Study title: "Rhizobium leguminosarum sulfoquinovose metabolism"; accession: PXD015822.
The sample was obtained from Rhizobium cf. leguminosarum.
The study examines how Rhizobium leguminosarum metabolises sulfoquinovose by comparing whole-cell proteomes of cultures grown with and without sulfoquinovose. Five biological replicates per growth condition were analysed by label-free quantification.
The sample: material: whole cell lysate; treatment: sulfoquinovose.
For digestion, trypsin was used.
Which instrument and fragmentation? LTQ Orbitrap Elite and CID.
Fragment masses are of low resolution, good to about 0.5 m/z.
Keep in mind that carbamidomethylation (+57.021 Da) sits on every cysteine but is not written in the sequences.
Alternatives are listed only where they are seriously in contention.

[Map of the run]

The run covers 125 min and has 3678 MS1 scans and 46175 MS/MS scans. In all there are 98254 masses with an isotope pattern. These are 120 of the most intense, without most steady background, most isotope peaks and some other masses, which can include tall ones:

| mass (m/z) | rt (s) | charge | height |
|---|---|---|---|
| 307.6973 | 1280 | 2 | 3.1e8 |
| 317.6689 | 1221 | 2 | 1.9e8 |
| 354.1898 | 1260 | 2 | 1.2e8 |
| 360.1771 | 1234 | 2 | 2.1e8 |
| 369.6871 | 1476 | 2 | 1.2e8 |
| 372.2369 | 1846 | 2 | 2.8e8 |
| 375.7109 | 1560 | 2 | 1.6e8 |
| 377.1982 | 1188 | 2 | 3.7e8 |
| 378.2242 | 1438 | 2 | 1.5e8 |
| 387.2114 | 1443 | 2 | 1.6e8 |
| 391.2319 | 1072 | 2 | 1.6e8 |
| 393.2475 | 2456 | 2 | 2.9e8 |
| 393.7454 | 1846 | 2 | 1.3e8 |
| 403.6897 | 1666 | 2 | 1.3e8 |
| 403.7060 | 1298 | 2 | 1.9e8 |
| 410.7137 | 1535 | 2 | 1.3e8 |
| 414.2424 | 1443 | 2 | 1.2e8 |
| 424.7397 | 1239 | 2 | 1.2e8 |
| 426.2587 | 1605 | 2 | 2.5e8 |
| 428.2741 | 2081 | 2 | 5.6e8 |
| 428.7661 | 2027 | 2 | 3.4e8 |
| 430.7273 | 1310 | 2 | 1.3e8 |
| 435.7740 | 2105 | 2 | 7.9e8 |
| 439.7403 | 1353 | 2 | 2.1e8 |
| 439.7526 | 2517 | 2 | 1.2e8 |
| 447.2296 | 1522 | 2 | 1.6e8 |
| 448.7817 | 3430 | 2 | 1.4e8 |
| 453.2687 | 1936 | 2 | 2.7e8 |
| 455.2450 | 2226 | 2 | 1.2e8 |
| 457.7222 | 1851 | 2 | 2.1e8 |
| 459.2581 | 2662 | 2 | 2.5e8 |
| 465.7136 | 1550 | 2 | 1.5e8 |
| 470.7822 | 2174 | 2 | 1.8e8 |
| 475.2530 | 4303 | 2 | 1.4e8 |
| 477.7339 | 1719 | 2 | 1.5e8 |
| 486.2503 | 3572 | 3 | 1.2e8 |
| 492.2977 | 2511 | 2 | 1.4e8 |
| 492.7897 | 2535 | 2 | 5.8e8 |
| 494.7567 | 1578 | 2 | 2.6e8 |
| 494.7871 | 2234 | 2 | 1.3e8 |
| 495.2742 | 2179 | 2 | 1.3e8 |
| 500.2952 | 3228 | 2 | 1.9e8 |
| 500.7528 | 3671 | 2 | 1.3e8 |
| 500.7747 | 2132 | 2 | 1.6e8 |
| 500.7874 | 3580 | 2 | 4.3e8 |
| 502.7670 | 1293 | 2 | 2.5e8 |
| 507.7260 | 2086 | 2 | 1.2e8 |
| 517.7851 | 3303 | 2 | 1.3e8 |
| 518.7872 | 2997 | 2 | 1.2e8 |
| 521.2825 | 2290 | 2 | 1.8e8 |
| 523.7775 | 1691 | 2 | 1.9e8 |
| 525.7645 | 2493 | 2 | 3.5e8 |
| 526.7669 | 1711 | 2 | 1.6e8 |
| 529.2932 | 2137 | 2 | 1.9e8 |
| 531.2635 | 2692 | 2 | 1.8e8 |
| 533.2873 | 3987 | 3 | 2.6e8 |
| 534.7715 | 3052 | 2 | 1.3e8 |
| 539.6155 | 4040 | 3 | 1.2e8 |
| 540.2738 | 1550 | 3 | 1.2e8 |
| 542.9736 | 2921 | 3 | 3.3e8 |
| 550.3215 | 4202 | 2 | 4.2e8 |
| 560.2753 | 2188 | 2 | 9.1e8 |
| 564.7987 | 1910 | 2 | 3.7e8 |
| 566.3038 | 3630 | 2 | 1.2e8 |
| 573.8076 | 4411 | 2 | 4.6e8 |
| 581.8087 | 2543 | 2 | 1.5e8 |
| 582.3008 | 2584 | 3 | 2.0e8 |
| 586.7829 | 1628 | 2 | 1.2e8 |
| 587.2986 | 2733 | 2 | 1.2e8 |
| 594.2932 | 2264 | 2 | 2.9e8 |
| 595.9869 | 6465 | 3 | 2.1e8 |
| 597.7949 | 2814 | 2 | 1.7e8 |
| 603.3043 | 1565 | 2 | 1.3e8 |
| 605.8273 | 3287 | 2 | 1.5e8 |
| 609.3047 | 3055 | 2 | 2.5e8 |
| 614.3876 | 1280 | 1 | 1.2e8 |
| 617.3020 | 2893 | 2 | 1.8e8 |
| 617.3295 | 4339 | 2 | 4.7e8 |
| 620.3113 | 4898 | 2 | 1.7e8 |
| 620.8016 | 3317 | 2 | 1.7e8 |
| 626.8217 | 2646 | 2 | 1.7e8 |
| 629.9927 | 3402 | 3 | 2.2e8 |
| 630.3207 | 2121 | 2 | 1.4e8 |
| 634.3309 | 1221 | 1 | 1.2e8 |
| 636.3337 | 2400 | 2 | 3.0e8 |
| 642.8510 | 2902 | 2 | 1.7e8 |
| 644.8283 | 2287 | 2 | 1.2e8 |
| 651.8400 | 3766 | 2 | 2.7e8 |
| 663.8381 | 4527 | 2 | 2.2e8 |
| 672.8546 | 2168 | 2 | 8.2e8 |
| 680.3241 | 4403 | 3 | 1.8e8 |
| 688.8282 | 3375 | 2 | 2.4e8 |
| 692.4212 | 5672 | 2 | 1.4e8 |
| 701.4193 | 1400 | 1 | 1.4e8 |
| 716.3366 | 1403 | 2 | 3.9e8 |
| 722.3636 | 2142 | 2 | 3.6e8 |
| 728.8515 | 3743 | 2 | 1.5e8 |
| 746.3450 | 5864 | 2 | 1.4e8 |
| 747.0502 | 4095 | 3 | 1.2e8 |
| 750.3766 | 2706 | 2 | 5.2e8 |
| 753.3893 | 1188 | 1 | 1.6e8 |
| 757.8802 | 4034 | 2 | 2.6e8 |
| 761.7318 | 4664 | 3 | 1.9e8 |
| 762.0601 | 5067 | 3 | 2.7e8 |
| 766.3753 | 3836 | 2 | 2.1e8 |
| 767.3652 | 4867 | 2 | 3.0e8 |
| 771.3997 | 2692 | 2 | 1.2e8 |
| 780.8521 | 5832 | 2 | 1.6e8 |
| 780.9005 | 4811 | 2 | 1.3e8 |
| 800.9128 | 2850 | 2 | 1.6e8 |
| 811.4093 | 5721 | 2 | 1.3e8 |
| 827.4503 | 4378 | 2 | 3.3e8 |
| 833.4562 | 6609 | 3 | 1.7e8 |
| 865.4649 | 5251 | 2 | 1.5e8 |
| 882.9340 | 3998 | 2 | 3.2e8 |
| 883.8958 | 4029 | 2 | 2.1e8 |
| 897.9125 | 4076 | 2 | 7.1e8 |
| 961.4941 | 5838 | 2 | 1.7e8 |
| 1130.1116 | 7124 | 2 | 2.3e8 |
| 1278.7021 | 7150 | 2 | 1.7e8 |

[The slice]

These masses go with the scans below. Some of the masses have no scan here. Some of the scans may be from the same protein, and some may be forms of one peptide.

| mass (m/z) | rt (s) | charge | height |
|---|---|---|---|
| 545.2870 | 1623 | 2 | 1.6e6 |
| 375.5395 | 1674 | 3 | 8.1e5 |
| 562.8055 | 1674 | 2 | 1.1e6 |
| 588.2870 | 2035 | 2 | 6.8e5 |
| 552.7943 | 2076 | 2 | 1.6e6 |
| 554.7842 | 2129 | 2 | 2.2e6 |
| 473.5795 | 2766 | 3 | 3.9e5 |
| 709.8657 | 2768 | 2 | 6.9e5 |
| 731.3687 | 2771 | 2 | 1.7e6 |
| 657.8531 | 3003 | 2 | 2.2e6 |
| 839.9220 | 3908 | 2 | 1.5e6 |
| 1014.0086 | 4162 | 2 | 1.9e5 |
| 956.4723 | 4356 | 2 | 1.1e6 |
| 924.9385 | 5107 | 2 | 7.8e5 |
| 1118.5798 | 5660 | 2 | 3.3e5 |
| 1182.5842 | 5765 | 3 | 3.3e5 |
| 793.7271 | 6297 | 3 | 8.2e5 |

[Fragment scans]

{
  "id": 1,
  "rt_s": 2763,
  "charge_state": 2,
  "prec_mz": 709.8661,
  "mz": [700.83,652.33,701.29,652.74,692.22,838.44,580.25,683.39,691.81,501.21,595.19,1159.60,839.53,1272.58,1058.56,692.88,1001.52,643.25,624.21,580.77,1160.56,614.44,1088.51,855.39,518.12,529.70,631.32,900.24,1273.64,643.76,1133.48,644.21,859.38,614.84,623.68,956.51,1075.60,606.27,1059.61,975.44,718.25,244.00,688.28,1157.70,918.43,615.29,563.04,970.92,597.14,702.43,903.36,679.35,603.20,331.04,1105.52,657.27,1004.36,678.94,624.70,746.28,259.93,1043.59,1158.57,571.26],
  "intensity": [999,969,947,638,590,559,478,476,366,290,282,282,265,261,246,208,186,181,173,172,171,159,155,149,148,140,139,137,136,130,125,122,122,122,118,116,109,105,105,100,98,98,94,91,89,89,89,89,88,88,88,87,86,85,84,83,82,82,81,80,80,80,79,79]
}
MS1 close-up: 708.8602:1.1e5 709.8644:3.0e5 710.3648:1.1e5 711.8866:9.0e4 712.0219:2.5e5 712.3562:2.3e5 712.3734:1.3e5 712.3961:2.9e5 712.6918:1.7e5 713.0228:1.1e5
Putative peptide: DGSTGYHSIGLALK
Conf.: almost certain, 99%
Competing matches: none in contention
Matched peaks:
- 331.04: y3+
- 501.21: y5+
- 614.44: y6+
- 838.44: y8+
- 1001.52: y9+
- 1058.56: y10+
- 652.33: y13++
- 718.25: b7+
- 918.43: b9+
- 975.44: b10+
- 1088.51: b11+
- 1272.58: b13+
- 563.04: b6-H2O+
- 900.24: b9-H2O+
- 580.25: y11++ or b12++
- 1159.60: y11+ or b12+
- 700.83: p-H2O++
- 839.53: y8+ 13C
- 1059.61: y10+ 13C
- 1273.64: b13+ 13C

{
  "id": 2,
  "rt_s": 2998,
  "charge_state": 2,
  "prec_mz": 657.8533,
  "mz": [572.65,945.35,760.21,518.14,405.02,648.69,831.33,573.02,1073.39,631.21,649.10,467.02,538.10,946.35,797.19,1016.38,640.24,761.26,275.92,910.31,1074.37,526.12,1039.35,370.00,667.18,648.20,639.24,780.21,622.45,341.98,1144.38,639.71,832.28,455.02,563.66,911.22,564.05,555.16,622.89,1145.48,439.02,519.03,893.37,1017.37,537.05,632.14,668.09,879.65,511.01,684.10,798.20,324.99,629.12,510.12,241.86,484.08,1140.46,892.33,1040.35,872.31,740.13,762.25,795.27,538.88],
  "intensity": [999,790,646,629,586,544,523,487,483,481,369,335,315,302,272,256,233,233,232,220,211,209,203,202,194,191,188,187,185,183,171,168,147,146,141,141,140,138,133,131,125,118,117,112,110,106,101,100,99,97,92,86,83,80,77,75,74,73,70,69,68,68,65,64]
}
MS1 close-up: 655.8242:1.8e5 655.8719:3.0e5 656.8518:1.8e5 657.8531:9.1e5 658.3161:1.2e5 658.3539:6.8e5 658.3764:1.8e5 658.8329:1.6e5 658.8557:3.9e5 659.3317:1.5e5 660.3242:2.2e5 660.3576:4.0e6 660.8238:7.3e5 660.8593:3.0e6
Putative peptide: GLAGANAEILETR
Conf.: almost certain, 99%
Competing matches: none in contention
Matched peaks:
- 275.92: y2+
- 405.02: y3+
- 518.14: y4+
- 631.21: y5+
- 760.21: y6+
- 831.33: y7+
- 945.35: y8+
- 1016.38: y9+
- 1073.39: y10+
- 1144.38: y11+
- 572.65: y11++
- 629.12: y12++
- 241.86: b3+
- 370.00: b5+
- 484.08: b6+
- 555.16: b7+
- 684.10: b8+
- 797.19: b9+
- 910.31: b10+
- 1039.35: b11+
- 1140.46: b12+
- 467.02: b6-NH3+
- 538.10: b7-NH3+
- 667.18: b8-NH3+
- 780.21: b9-NH3+
- 892.33: b10-H2O+
- 893.37: b10-NH3+
- 341.98: a5+
- 537.05: b7-H2O+ or y10++
- 648.69: p-H2O++
- 519.03: y4+ 13C
- 632.14: y5+ 13C
- 668.09: b8-NH3+ 13C
- 761.26: y6+ 13C
- 798.20: b9+ 13C
- 832.28: y7+ 13C
- 911.22: b10+ 13C
- 946.35: y8+ 13C
- 1017.37: y9+ 13C
- 1040.35: b11+ 13C
- 1074.37: y10+ 13C
- 1145.48: y11+ 13C

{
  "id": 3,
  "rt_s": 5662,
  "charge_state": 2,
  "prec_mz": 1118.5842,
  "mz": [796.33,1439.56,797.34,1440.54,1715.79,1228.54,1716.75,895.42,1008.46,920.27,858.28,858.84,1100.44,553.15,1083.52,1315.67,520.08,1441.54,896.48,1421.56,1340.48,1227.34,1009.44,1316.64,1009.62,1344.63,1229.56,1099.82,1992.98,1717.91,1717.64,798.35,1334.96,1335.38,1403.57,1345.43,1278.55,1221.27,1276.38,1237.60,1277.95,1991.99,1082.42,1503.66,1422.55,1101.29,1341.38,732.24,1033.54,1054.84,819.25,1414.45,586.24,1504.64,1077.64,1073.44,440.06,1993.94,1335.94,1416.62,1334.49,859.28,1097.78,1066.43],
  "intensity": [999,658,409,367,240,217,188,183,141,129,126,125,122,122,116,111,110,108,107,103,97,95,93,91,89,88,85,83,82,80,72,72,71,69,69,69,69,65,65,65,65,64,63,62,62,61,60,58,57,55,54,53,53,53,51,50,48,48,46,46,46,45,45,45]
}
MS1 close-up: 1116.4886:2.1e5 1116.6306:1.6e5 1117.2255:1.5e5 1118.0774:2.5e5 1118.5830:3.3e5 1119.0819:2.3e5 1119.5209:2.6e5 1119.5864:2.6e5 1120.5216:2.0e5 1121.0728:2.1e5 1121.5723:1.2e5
Putative peptide: LGYADPDSTSGYLVPLTQIPK via the M+1 peak
Conf.: almost certain, 99%
Competing matches: none in contention
Matched peaks:
- 586.24: y5+
- 796.33: y7+
- 895.42: y8+
- 1008.46: y9+
- 1228.54: y11+
- 1315.67: y12+
- 1416.62: y13+
- 1503.66: y14+
- 1715.79: y16+
- 858.28: y16++
- 520.08: b5+
- 732.24: b7+
- 819.25: b8+
- 920.27: b9+
- 1227.34: b12+
- 1340.48: b13+
- 1439.56: b14+
- 1991.99: b19+
- 1421.56: b14-H2O+
- 797.34: y7+ 13C
- 896.48: y8+ 13C
- 1009.44: y9+ 13C
- 1229.56: y11+ 13C
- 1316.64: y12+ 13C
- 1341.38: b13+ 13C
- 1440.54: b14+ 13C
- 1504.64: y14+ 13C
- 1716.75: y16+ 13C
- 1992.98: b19+ 13C

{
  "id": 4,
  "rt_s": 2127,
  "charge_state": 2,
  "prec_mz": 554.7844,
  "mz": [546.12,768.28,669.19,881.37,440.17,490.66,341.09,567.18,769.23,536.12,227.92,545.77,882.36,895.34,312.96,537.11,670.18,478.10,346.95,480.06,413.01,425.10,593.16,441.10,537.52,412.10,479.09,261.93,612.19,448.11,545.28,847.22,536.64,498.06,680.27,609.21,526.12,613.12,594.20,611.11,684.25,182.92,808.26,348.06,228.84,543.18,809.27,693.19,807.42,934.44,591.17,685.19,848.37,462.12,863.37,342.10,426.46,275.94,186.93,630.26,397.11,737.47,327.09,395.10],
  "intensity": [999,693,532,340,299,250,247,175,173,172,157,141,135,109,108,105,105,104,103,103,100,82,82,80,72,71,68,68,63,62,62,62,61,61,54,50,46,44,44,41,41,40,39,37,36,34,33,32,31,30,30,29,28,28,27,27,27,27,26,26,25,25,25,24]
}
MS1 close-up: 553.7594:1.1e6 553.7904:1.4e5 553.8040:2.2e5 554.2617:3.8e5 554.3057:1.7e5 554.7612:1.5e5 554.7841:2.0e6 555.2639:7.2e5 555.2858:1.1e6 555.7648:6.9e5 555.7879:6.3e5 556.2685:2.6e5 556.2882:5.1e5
Putative peptide: GAVIVDEYSR
Conf.: almost certain, 99%
Competing matches: none in contention
Matched peaks:
- 425.10: y3+
- 669.19: y5+
- 768.28: y6+
- 881.37: y7+
- 490.66: y8++
- 227.92: b3+
- 341.09: b4+
- 440.17: b5+
- 684.25: b7+
- 847.22: b8+
- 934.44: b9+
- 536.12: y4-H2O+
- 863.37: y7-H2O+
- 546.12: p-H2O++
- 670.18: y5+ 13C
- 769.23: y6+ 13C
- 848.37: b8+ 13C
- 882.36: y7+ 13C

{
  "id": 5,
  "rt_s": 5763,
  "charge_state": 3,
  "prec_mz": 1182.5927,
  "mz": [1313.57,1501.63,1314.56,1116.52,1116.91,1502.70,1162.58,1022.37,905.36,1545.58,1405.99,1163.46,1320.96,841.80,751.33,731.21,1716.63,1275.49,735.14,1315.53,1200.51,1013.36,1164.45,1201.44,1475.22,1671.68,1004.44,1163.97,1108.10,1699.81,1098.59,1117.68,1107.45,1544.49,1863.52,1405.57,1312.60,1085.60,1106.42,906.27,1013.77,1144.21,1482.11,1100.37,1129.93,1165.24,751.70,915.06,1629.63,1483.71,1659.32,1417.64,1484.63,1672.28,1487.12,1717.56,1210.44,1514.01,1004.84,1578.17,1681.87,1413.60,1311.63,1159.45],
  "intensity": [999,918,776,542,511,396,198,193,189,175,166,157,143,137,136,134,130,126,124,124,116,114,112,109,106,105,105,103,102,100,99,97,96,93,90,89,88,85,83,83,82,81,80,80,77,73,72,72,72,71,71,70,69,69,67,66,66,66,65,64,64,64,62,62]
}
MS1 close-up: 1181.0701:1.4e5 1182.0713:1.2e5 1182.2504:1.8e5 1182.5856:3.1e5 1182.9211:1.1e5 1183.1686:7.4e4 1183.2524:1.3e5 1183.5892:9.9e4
Putative peptide: NNPTRPDYELIPTAVFSQPEIGTVGLSEEDAGK via the M+1 peak
Conf.: highly likely, 90%
Competing matches: none in contention
Matched peaks:
- 735.14: y7+
- 905.36: y9+
- 1004.44: y10+
- 1162.58: y12+
- 1275.49: y13+
- 1501.63: y15+
- 751.33: y15++
- 1629.63: y16+
- 1716.63: y17+
- 1116.52: y22++
- 1482.11: y28++
- 1659.32: y31++
- 1106.42: y31+++
- 1200.51: b10+
- 1313.57: b11+
- 1681.87: b15+
- 915.06: b16++
- 1022.37: b18++
- 1320.96: b24++
- 1405.99: b26++
- 1514.01: b28++
- 1578.17: b29++
- 1671.68: b31++
- 1699.81: b32++
- 1107.45: y22-H2O++
- 1163.97: y23-H2O++
- 1311.63: b24-H2O++
- 906.27: y9+ 13C
- 1163.46: y12+ 13C
- 1201.44: b10+ 13C
- 1314.56: b11+ 13C
- 1502.70: y15+ 13C
- 1717.56: y17+ 13C

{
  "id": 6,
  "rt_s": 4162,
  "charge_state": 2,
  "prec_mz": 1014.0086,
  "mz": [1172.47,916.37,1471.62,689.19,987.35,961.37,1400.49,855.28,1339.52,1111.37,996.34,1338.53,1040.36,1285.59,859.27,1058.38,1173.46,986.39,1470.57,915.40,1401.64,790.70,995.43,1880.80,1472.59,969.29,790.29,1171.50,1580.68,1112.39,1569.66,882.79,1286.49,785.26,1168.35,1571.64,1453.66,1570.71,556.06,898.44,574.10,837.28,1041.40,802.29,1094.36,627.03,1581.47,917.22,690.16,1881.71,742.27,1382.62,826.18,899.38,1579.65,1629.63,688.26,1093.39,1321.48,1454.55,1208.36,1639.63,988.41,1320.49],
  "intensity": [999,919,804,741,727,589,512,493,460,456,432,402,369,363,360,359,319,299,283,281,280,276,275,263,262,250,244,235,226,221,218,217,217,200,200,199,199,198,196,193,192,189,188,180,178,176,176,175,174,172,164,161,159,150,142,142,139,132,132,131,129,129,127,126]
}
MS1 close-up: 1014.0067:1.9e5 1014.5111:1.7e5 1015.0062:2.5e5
Putative peptide: no reliable match

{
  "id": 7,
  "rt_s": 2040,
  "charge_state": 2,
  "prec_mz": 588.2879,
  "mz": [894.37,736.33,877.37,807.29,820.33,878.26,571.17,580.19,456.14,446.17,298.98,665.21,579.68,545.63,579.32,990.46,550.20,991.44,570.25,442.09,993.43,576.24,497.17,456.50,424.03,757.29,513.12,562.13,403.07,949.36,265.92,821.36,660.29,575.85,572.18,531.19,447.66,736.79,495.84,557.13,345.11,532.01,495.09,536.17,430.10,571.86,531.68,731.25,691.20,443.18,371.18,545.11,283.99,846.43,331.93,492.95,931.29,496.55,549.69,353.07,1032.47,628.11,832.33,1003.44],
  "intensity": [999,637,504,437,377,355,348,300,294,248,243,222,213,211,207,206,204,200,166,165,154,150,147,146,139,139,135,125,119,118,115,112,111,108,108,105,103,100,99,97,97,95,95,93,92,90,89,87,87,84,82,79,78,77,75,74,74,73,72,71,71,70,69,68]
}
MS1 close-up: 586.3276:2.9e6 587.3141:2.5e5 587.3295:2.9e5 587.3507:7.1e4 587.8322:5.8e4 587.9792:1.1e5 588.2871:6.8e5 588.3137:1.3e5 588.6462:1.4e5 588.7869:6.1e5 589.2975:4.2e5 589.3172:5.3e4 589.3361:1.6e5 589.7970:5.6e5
Putative peptide: NALGEEWQTK
Conf.: almost certain, 99%
Competing matches: none in contention
Matched peaks:
- 562.13: y4+
- 691.20: y5+
- 820.33: y6+
- 877.37: y7+
- 990.46: y8+
- 495.84: y8++
- 531.19: y9++
- 298.98: b3+
- 545.11: y4-NH3+
- 579.32: p-H2O++
- 580.19: p-NH3++
- 821.36: y6+ 13C
- 878.26: y7+ 13C

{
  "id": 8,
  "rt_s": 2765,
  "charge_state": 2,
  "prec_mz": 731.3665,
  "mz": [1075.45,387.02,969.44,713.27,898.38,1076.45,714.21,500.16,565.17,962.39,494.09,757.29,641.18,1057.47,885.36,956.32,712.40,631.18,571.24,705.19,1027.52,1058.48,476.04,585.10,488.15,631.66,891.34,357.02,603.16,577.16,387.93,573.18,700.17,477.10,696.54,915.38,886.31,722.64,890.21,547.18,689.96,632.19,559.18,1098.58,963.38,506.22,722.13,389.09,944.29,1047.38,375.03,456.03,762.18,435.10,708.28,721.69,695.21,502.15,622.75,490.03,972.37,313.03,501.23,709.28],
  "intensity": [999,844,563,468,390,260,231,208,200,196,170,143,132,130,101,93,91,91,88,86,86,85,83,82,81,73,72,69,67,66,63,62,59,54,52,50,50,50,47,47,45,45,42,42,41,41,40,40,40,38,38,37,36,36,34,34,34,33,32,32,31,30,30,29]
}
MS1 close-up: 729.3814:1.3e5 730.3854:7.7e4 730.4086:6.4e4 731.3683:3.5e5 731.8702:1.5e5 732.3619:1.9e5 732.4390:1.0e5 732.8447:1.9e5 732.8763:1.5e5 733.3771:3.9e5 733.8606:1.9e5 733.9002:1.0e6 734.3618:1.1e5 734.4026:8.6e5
Putative peptide: SLYAAAQGEAIPDR
Conf.: almost certain, 99%
Competing matches: none in contention
Matched peaks:
- 387.02: y3+
- 500.16: y4+
- 571.24: y5+
- 700.17: y6+
- 757.29: y7+
- 885.36: y8+
- 956.32: y9+
- 1027.52: y10+
- 1098.58: y11+
- 631.18: y12++
- 435.10: b4+
- 506.22: b5+
- 577.16: b6+
- 705.19: b7+
- 891.34: b9+
- 962.39: b10+
- 1075.45: b11+
- 488.15: b5-H2O+
- 559.18: b6-H2O+
- 944.29: b10-H2O+
- 1057.47: b11-H2O+
- 387.93: y3+ 13C
- 501.23: y4+ 13C
- 886.31: y8+ 13C
- 963.38: b10+ 13C
- 1076.45: b11+ 13C

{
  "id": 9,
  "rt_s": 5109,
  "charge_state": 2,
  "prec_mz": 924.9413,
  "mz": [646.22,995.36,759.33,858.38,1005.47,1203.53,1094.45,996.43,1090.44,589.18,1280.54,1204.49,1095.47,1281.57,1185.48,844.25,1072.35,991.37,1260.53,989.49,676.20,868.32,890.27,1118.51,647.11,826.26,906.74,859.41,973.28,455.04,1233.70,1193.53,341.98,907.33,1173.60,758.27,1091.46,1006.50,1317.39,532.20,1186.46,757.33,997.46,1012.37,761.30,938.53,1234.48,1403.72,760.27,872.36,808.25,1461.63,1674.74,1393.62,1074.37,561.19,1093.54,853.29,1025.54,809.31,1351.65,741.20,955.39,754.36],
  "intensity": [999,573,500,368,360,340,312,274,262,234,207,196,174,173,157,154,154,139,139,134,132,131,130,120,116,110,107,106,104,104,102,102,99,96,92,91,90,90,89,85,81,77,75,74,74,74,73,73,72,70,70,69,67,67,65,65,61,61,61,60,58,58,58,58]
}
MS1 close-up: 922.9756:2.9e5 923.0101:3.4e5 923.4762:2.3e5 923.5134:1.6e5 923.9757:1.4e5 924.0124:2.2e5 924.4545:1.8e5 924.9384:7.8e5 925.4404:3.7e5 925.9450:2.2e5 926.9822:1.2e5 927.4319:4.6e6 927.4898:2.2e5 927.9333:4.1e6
Putative peptide: SSYDYDLFVIGGGSGGVR
Conf.: almost certain, 99%
Competing matches: none in contention
Matched peaks:
- 532.20: y6+
- 589.18: y7+
- 646.22: y8+
- 759.33: y9+
- 858.38: y10+
- 1005.47: y11+
- 1118.51: y12+
- 1233.70: y13+
- 844.25: b7+
- 991.37: b8+
- 1090.44: b9+
- 1203.53: b10+
- 1260.53: b11+
- 1317.39: b12+
- 1461.63: b14+
- 741.20: y9-H2O+
- 872.36: y17-H2O++
- 826.26: b7-H2O+
- 973.28: b8-H2O+
- 1072.35: b9-H2O+
- 1185.48: b10-H2O+
- 647.11: y8+ 13C
- 760.27: y9+ 13C
- 859.41: y10+ 13C
- 1006.50: y11+ 13C
- 1091.46: b9+ 13C
- 1186.46: b10-H2O+ 13C
- 1204.49: b10+ 13C

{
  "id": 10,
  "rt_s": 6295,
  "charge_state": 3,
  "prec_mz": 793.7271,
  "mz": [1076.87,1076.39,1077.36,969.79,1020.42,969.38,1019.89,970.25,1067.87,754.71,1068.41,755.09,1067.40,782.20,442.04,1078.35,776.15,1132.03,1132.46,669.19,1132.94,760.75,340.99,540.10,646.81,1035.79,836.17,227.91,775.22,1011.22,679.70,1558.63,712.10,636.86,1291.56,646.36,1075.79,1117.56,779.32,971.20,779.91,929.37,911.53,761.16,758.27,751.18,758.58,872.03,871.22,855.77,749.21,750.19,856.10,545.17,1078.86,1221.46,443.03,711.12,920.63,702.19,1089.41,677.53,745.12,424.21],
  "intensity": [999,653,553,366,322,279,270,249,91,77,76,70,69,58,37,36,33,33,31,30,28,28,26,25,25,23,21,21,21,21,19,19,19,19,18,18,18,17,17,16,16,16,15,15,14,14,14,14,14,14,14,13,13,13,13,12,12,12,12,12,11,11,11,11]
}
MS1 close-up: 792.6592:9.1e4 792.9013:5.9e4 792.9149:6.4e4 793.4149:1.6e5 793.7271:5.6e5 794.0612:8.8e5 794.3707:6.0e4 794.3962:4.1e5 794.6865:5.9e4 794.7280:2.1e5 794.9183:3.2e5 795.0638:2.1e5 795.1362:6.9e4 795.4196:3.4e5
Putative peptide: VQLTPVAIHEAMCFIETEYK
Conf.: almost certain, 99%
Competing matches: none in contention
Matched peaks:
- 540.10: y4+
- 669.19: y5+
- 782.20: y6+
- 836.17: y13++
- 969.79: y16++
- 1020.42: y17++
- 1076.87: y18++
- 760.75: y19+++
- 227.91: b2+
- 340.99: b3+
- 442.04: b4+
- 1067.40: y18-H2O++
- 443.03: b4+ 13C

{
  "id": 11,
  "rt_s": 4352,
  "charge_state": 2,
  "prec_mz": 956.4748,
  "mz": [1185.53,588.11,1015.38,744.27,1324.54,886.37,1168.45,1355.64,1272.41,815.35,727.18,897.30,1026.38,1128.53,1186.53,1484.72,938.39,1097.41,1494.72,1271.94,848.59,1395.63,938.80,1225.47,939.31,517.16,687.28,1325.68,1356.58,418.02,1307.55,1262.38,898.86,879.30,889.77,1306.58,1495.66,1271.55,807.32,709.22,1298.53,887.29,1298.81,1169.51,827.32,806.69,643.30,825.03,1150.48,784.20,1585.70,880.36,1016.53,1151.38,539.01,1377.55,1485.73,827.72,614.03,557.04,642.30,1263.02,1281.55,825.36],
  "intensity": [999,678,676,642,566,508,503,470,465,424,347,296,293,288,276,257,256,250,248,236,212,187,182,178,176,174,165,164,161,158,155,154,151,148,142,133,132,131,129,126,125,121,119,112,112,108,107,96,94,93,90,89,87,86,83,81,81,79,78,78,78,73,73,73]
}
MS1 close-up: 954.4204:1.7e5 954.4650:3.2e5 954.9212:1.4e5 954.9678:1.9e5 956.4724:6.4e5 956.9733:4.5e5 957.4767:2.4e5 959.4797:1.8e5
Putative peptide: DPNTEGLGLEAAGVAVNER
Conf.: almost certain, 99%
Competing matches: none in contention
Matched peaks:
- 418.02: y3+
- 517.16: y4+
- 588.11: y5+
- 687.28: y6+
- 744.27: y7+
- 815.35: y8+
- 886.37: y9+
- 1015.38: y10+
- 1128.53: y11+
- 1185.53: y12+
- 1298.53: y13+
- 1355.64: y14+
- 1484.72: y15+
- 1585.70: y16+
- 898.86: y18++
- 557.04: b5+
- 614.03: b6+
- 727.18: b7+
- 784.20: b8+
- 897.30: b9+
- 1026.38: b10+
- 1097.41: b11+
- 1168.45: b12+
- 1225.47: b13+
- 1324.54: b14+
- 1395.63: b15+
- 1494.72: b16+
- 1281.55: y13-NH3+
- 709.22: b7-H2O+
- 879.30: b9-H2O+
- 1150.48: b12-H2O+
- 1306.58: b14-H2O+
- 1307.55: b14-NH3+
- 1377.55: b15-H2O+
- 880.36: b9-H2O+ 13C
- 887.29: y9+ 13C
- 1016.53: y10+ 13C
- 1151.38: b12-H2O+ 13C
- 1169.51: b12+ 13C
- 1186.53: y12+ 13C
- 1325.68: b14+ 13C
- 1356.58: y14+ 13C
- 1485.73: y15+ 13C
- 1495.66: b16+ 13C

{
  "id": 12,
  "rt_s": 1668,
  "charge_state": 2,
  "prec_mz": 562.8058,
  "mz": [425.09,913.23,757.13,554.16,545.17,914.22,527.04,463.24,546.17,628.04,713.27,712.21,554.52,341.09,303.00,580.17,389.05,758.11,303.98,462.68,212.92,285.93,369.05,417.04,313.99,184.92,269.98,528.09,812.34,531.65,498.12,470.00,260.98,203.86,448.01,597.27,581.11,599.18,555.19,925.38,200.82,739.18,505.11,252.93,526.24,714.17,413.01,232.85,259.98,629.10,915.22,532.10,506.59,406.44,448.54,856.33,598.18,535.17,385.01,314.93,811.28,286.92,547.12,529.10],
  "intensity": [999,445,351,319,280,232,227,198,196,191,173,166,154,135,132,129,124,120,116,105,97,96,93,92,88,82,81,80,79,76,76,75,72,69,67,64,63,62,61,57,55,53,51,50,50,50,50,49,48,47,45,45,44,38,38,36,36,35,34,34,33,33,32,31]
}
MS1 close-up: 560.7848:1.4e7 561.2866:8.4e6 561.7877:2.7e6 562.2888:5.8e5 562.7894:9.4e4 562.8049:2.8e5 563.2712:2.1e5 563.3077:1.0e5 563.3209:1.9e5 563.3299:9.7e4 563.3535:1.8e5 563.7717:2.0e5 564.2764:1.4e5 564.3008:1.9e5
Putative peptide: AELVDAHTIR
Conf.: highly likely, 90%
Competing matches: none in contention
Matched peaks:
- 389.05: y3+
- 526.24: y4+
- 597.27: y5+
- 712.21: y6+
- 811.28: y7+
- 462.68: y8++
- 200.82: b2+
- 313.99: b3+
- 413.01: b4+
- 599.18: b6+
- 269.98: y2-H2O+
- 580.17: y5-NH3+
- 285.93: a3+
- 385.01: a4+
- 554.16: p-H2O++

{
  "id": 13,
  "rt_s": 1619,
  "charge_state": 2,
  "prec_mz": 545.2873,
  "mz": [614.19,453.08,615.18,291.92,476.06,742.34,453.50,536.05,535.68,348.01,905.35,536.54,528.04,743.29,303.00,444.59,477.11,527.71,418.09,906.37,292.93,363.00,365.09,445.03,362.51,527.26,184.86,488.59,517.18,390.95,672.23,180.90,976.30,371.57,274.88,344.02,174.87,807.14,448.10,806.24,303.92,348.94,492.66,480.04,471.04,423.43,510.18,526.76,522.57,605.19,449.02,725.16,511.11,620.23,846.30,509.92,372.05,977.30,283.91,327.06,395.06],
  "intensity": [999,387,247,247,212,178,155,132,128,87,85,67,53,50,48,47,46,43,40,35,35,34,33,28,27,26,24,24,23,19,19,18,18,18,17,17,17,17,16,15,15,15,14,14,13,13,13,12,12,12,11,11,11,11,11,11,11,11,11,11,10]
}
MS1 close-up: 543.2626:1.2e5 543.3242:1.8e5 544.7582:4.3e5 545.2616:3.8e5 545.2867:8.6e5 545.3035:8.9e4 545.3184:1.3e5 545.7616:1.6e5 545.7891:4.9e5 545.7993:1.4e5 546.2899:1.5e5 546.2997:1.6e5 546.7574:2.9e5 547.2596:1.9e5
Putative peptide: LAYQPVNER
Conf.: almost certain, 99%
Competing matches: none in contention
Matched peaks:
- 418.09: y3+
- 517.18: y4+
- 614.19: y5+
- 742.34: y6+
- 905.35: y7+
- 453.08: y7++
- 488.59: y8++
- 348.01: b3+
- 476.06: b4+
- 536.05: p-H2O++
- 477.11: b4+ 13C
- 615.18: y5+ 13C
- 743.29: y6+ 13C
- 906.37: y7+ 13C

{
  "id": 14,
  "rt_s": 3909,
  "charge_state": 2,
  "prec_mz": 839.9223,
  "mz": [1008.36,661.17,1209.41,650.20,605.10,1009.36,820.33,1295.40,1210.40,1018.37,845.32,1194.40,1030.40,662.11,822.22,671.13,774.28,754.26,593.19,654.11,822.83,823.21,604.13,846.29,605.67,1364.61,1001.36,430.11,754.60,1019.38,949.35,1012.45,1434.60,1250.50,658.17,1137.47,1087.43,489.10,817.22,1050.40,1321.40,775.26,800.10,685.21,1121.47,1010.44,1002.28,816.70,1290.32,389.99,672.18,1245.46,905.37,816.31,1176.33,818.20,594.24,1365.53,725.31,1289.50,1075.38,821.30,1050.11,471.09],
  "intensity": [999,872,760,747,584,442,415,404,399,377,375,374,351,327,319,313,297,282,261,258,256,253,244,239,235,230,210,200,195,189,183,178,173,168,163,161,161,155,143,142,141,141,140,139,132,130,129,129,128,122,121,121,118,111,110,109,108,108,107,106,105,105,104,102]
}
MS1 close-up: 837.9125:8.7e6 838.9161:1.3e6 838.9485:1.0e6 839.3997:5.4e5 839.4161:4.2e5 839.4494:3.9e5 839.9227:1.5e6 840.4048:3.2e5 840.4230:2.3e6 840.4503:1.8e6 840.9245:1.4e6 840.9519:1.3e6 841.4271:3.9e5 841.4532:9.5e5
Putative peptide: TNVENIYALGDVTNR
Conf.: almost certain, 99%
Competing matches: none in contention
Matched peaks:
- 389.99: y3+
- 489.10: y4+
- 604.13: y5+
- 661.17: y6+
- 774.28: y7+
- 845.32: y8+
- 1008.36: y9+
- 1121.47: y10+
- 1364.61: y12+
- 671.13: b6+
- 905.37: b8+
- 1018.37: b9+
- 1075.38: b10+
- 1289.50: b12+
- 471.09: y4-H2O+
- 654.11: b6-NH3+
- 816.31: b7-H2O+
- 817.22: b7-NH3+
- 1001.36: b9-NH3+
- 662.11: y6+ 13C
- 672.18: b6+ 13C
- 775.26: y7+ 13C
- 846.29: y8+ 13C
- 1002.28: b9-NH3+ 13C
- 1009.36: y9+ 13C
- 1019.38: b9+ 13C
- 1365.53: y12+ 13C

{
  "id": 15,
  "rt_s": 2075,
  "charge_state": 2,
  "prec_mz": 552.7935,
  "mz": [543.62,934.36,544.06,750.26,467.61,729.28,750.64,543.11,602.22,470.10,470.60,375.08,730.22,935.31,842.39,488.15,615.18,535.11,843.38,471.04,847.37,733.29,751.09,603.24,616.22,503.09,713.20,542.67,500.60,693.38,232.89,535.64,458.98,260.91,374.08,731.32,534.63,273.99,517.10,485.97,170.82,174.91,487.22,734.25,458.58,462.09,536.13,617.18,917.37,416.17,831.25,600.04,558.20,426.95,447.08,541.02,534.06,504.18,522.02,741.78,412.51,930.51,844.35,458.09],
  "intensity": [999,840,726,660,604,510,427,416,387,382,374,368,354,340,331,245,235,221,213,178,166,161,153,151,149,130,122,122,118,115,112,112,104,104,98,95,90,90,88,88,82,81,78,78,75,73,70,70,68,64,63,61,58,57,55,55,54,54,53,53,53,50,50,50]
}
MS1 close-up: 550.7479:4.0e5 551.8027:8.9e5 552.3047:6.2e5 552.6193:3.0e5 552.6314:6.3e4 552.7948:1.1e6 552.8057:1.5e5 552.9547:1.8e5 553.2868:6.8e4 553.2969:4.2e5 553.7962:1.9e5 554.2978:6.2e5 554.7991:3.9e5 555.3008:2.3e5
Putative peptide: AVSNMNLTVR
Conf.: almost certain, 99%
Competing matches: none in contention
Matched peaks:
- 174.91: y1+
- 273.99: y2+
- 375.08: y3+
- 488.15: y4+
- 602.22: y5+
- 733.29: y6+
- 847.37: y7+
- 934.36: y8+
- 467.61: y8++
- 517.10: y9++
- 503.09: b5+
- 617.18: b6+
- 831.25: b8+
- 917.37: y8-NH3+
- 458.58: y8-H2O++
- 600.04: b6-NH3+
- 713.20: b7-NH3+
- 543.62: p-H2O++
- 504.18: b5+ 13C
- 603.24: y5+ 13C
- 734.25: y6+ 13C
- 935.31: y8+ 13C

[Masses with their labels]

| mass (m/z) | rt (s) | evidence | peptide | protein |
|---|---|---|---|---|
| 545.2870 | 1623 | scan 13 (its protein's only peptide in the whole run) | LAYQPVNER | GcrA cell cycle regulator (A0A1L3ZCQ7) (rests on one peptide) |
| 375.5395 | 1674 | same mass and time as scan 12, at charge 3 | AELVDAHTIR | gor |
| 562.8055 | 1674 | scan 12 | AELVDAHTIR | gor |
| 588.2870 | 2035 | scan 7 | NALGEEWQTK | phnD |
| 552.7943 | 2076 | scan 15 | AVSNMNLTVR | Oligopeptide transport system ATP-binding protein (A0AAE2ML28) |
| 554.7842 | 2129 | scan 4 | GAVIVDEYSR | gor |
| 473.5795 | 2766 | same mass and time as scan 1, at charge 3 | DGSTGYHSIGLALK | phnD |
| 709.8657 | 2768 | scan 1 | DGSTGYHSIGLALK | phnD |
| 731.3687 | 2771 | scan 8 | SLYAAAQGEAIPDR | Anti-sigma factor NepR domain-containing protein (A0A7Y2W7T4) |
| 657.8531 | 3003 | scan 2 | GLAGANAEILETR | gor |
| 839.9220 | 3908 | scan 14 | TNVENIYALGDVTNR | gor |
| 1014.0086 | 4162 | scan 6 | unknown | - |
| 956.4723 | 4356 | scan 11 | DPNTEGLGLEAAGVAVNER | gor |
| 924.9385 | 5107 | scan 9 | SSYDYDLFVIGGGSGGVR | gor |
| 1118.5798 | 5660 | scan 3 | LGYADPDSTSGYLVPLTQIPK via the M+1 peak | phnD |
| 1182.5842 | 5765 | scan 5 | NNPTRPDYELIPTAVFSQPEIGTVGLSEEDAGK via the M+1 peak | a variant or close relative of gor |
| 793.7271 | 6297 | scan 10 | VQLTPVAIHEAMCFIETEYK | gor |

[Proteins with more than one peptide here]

- Scans 1, 3 and 7: 3 peptides of Phosphonate ABC transporter substrate-binding protein (phnD, A0A7Y2RA74, Rhizobium laguerreae). These scans cover residues 111-124, 139-159 and 244-253 of its 301 residues.
- Scans 2, 4, 5, 9, 10, 11, 12 and 14: 8 peptides of Glutathione reductase (gor, A0A7Y2W675, Rhizobium laguerreae) or of its close relatives.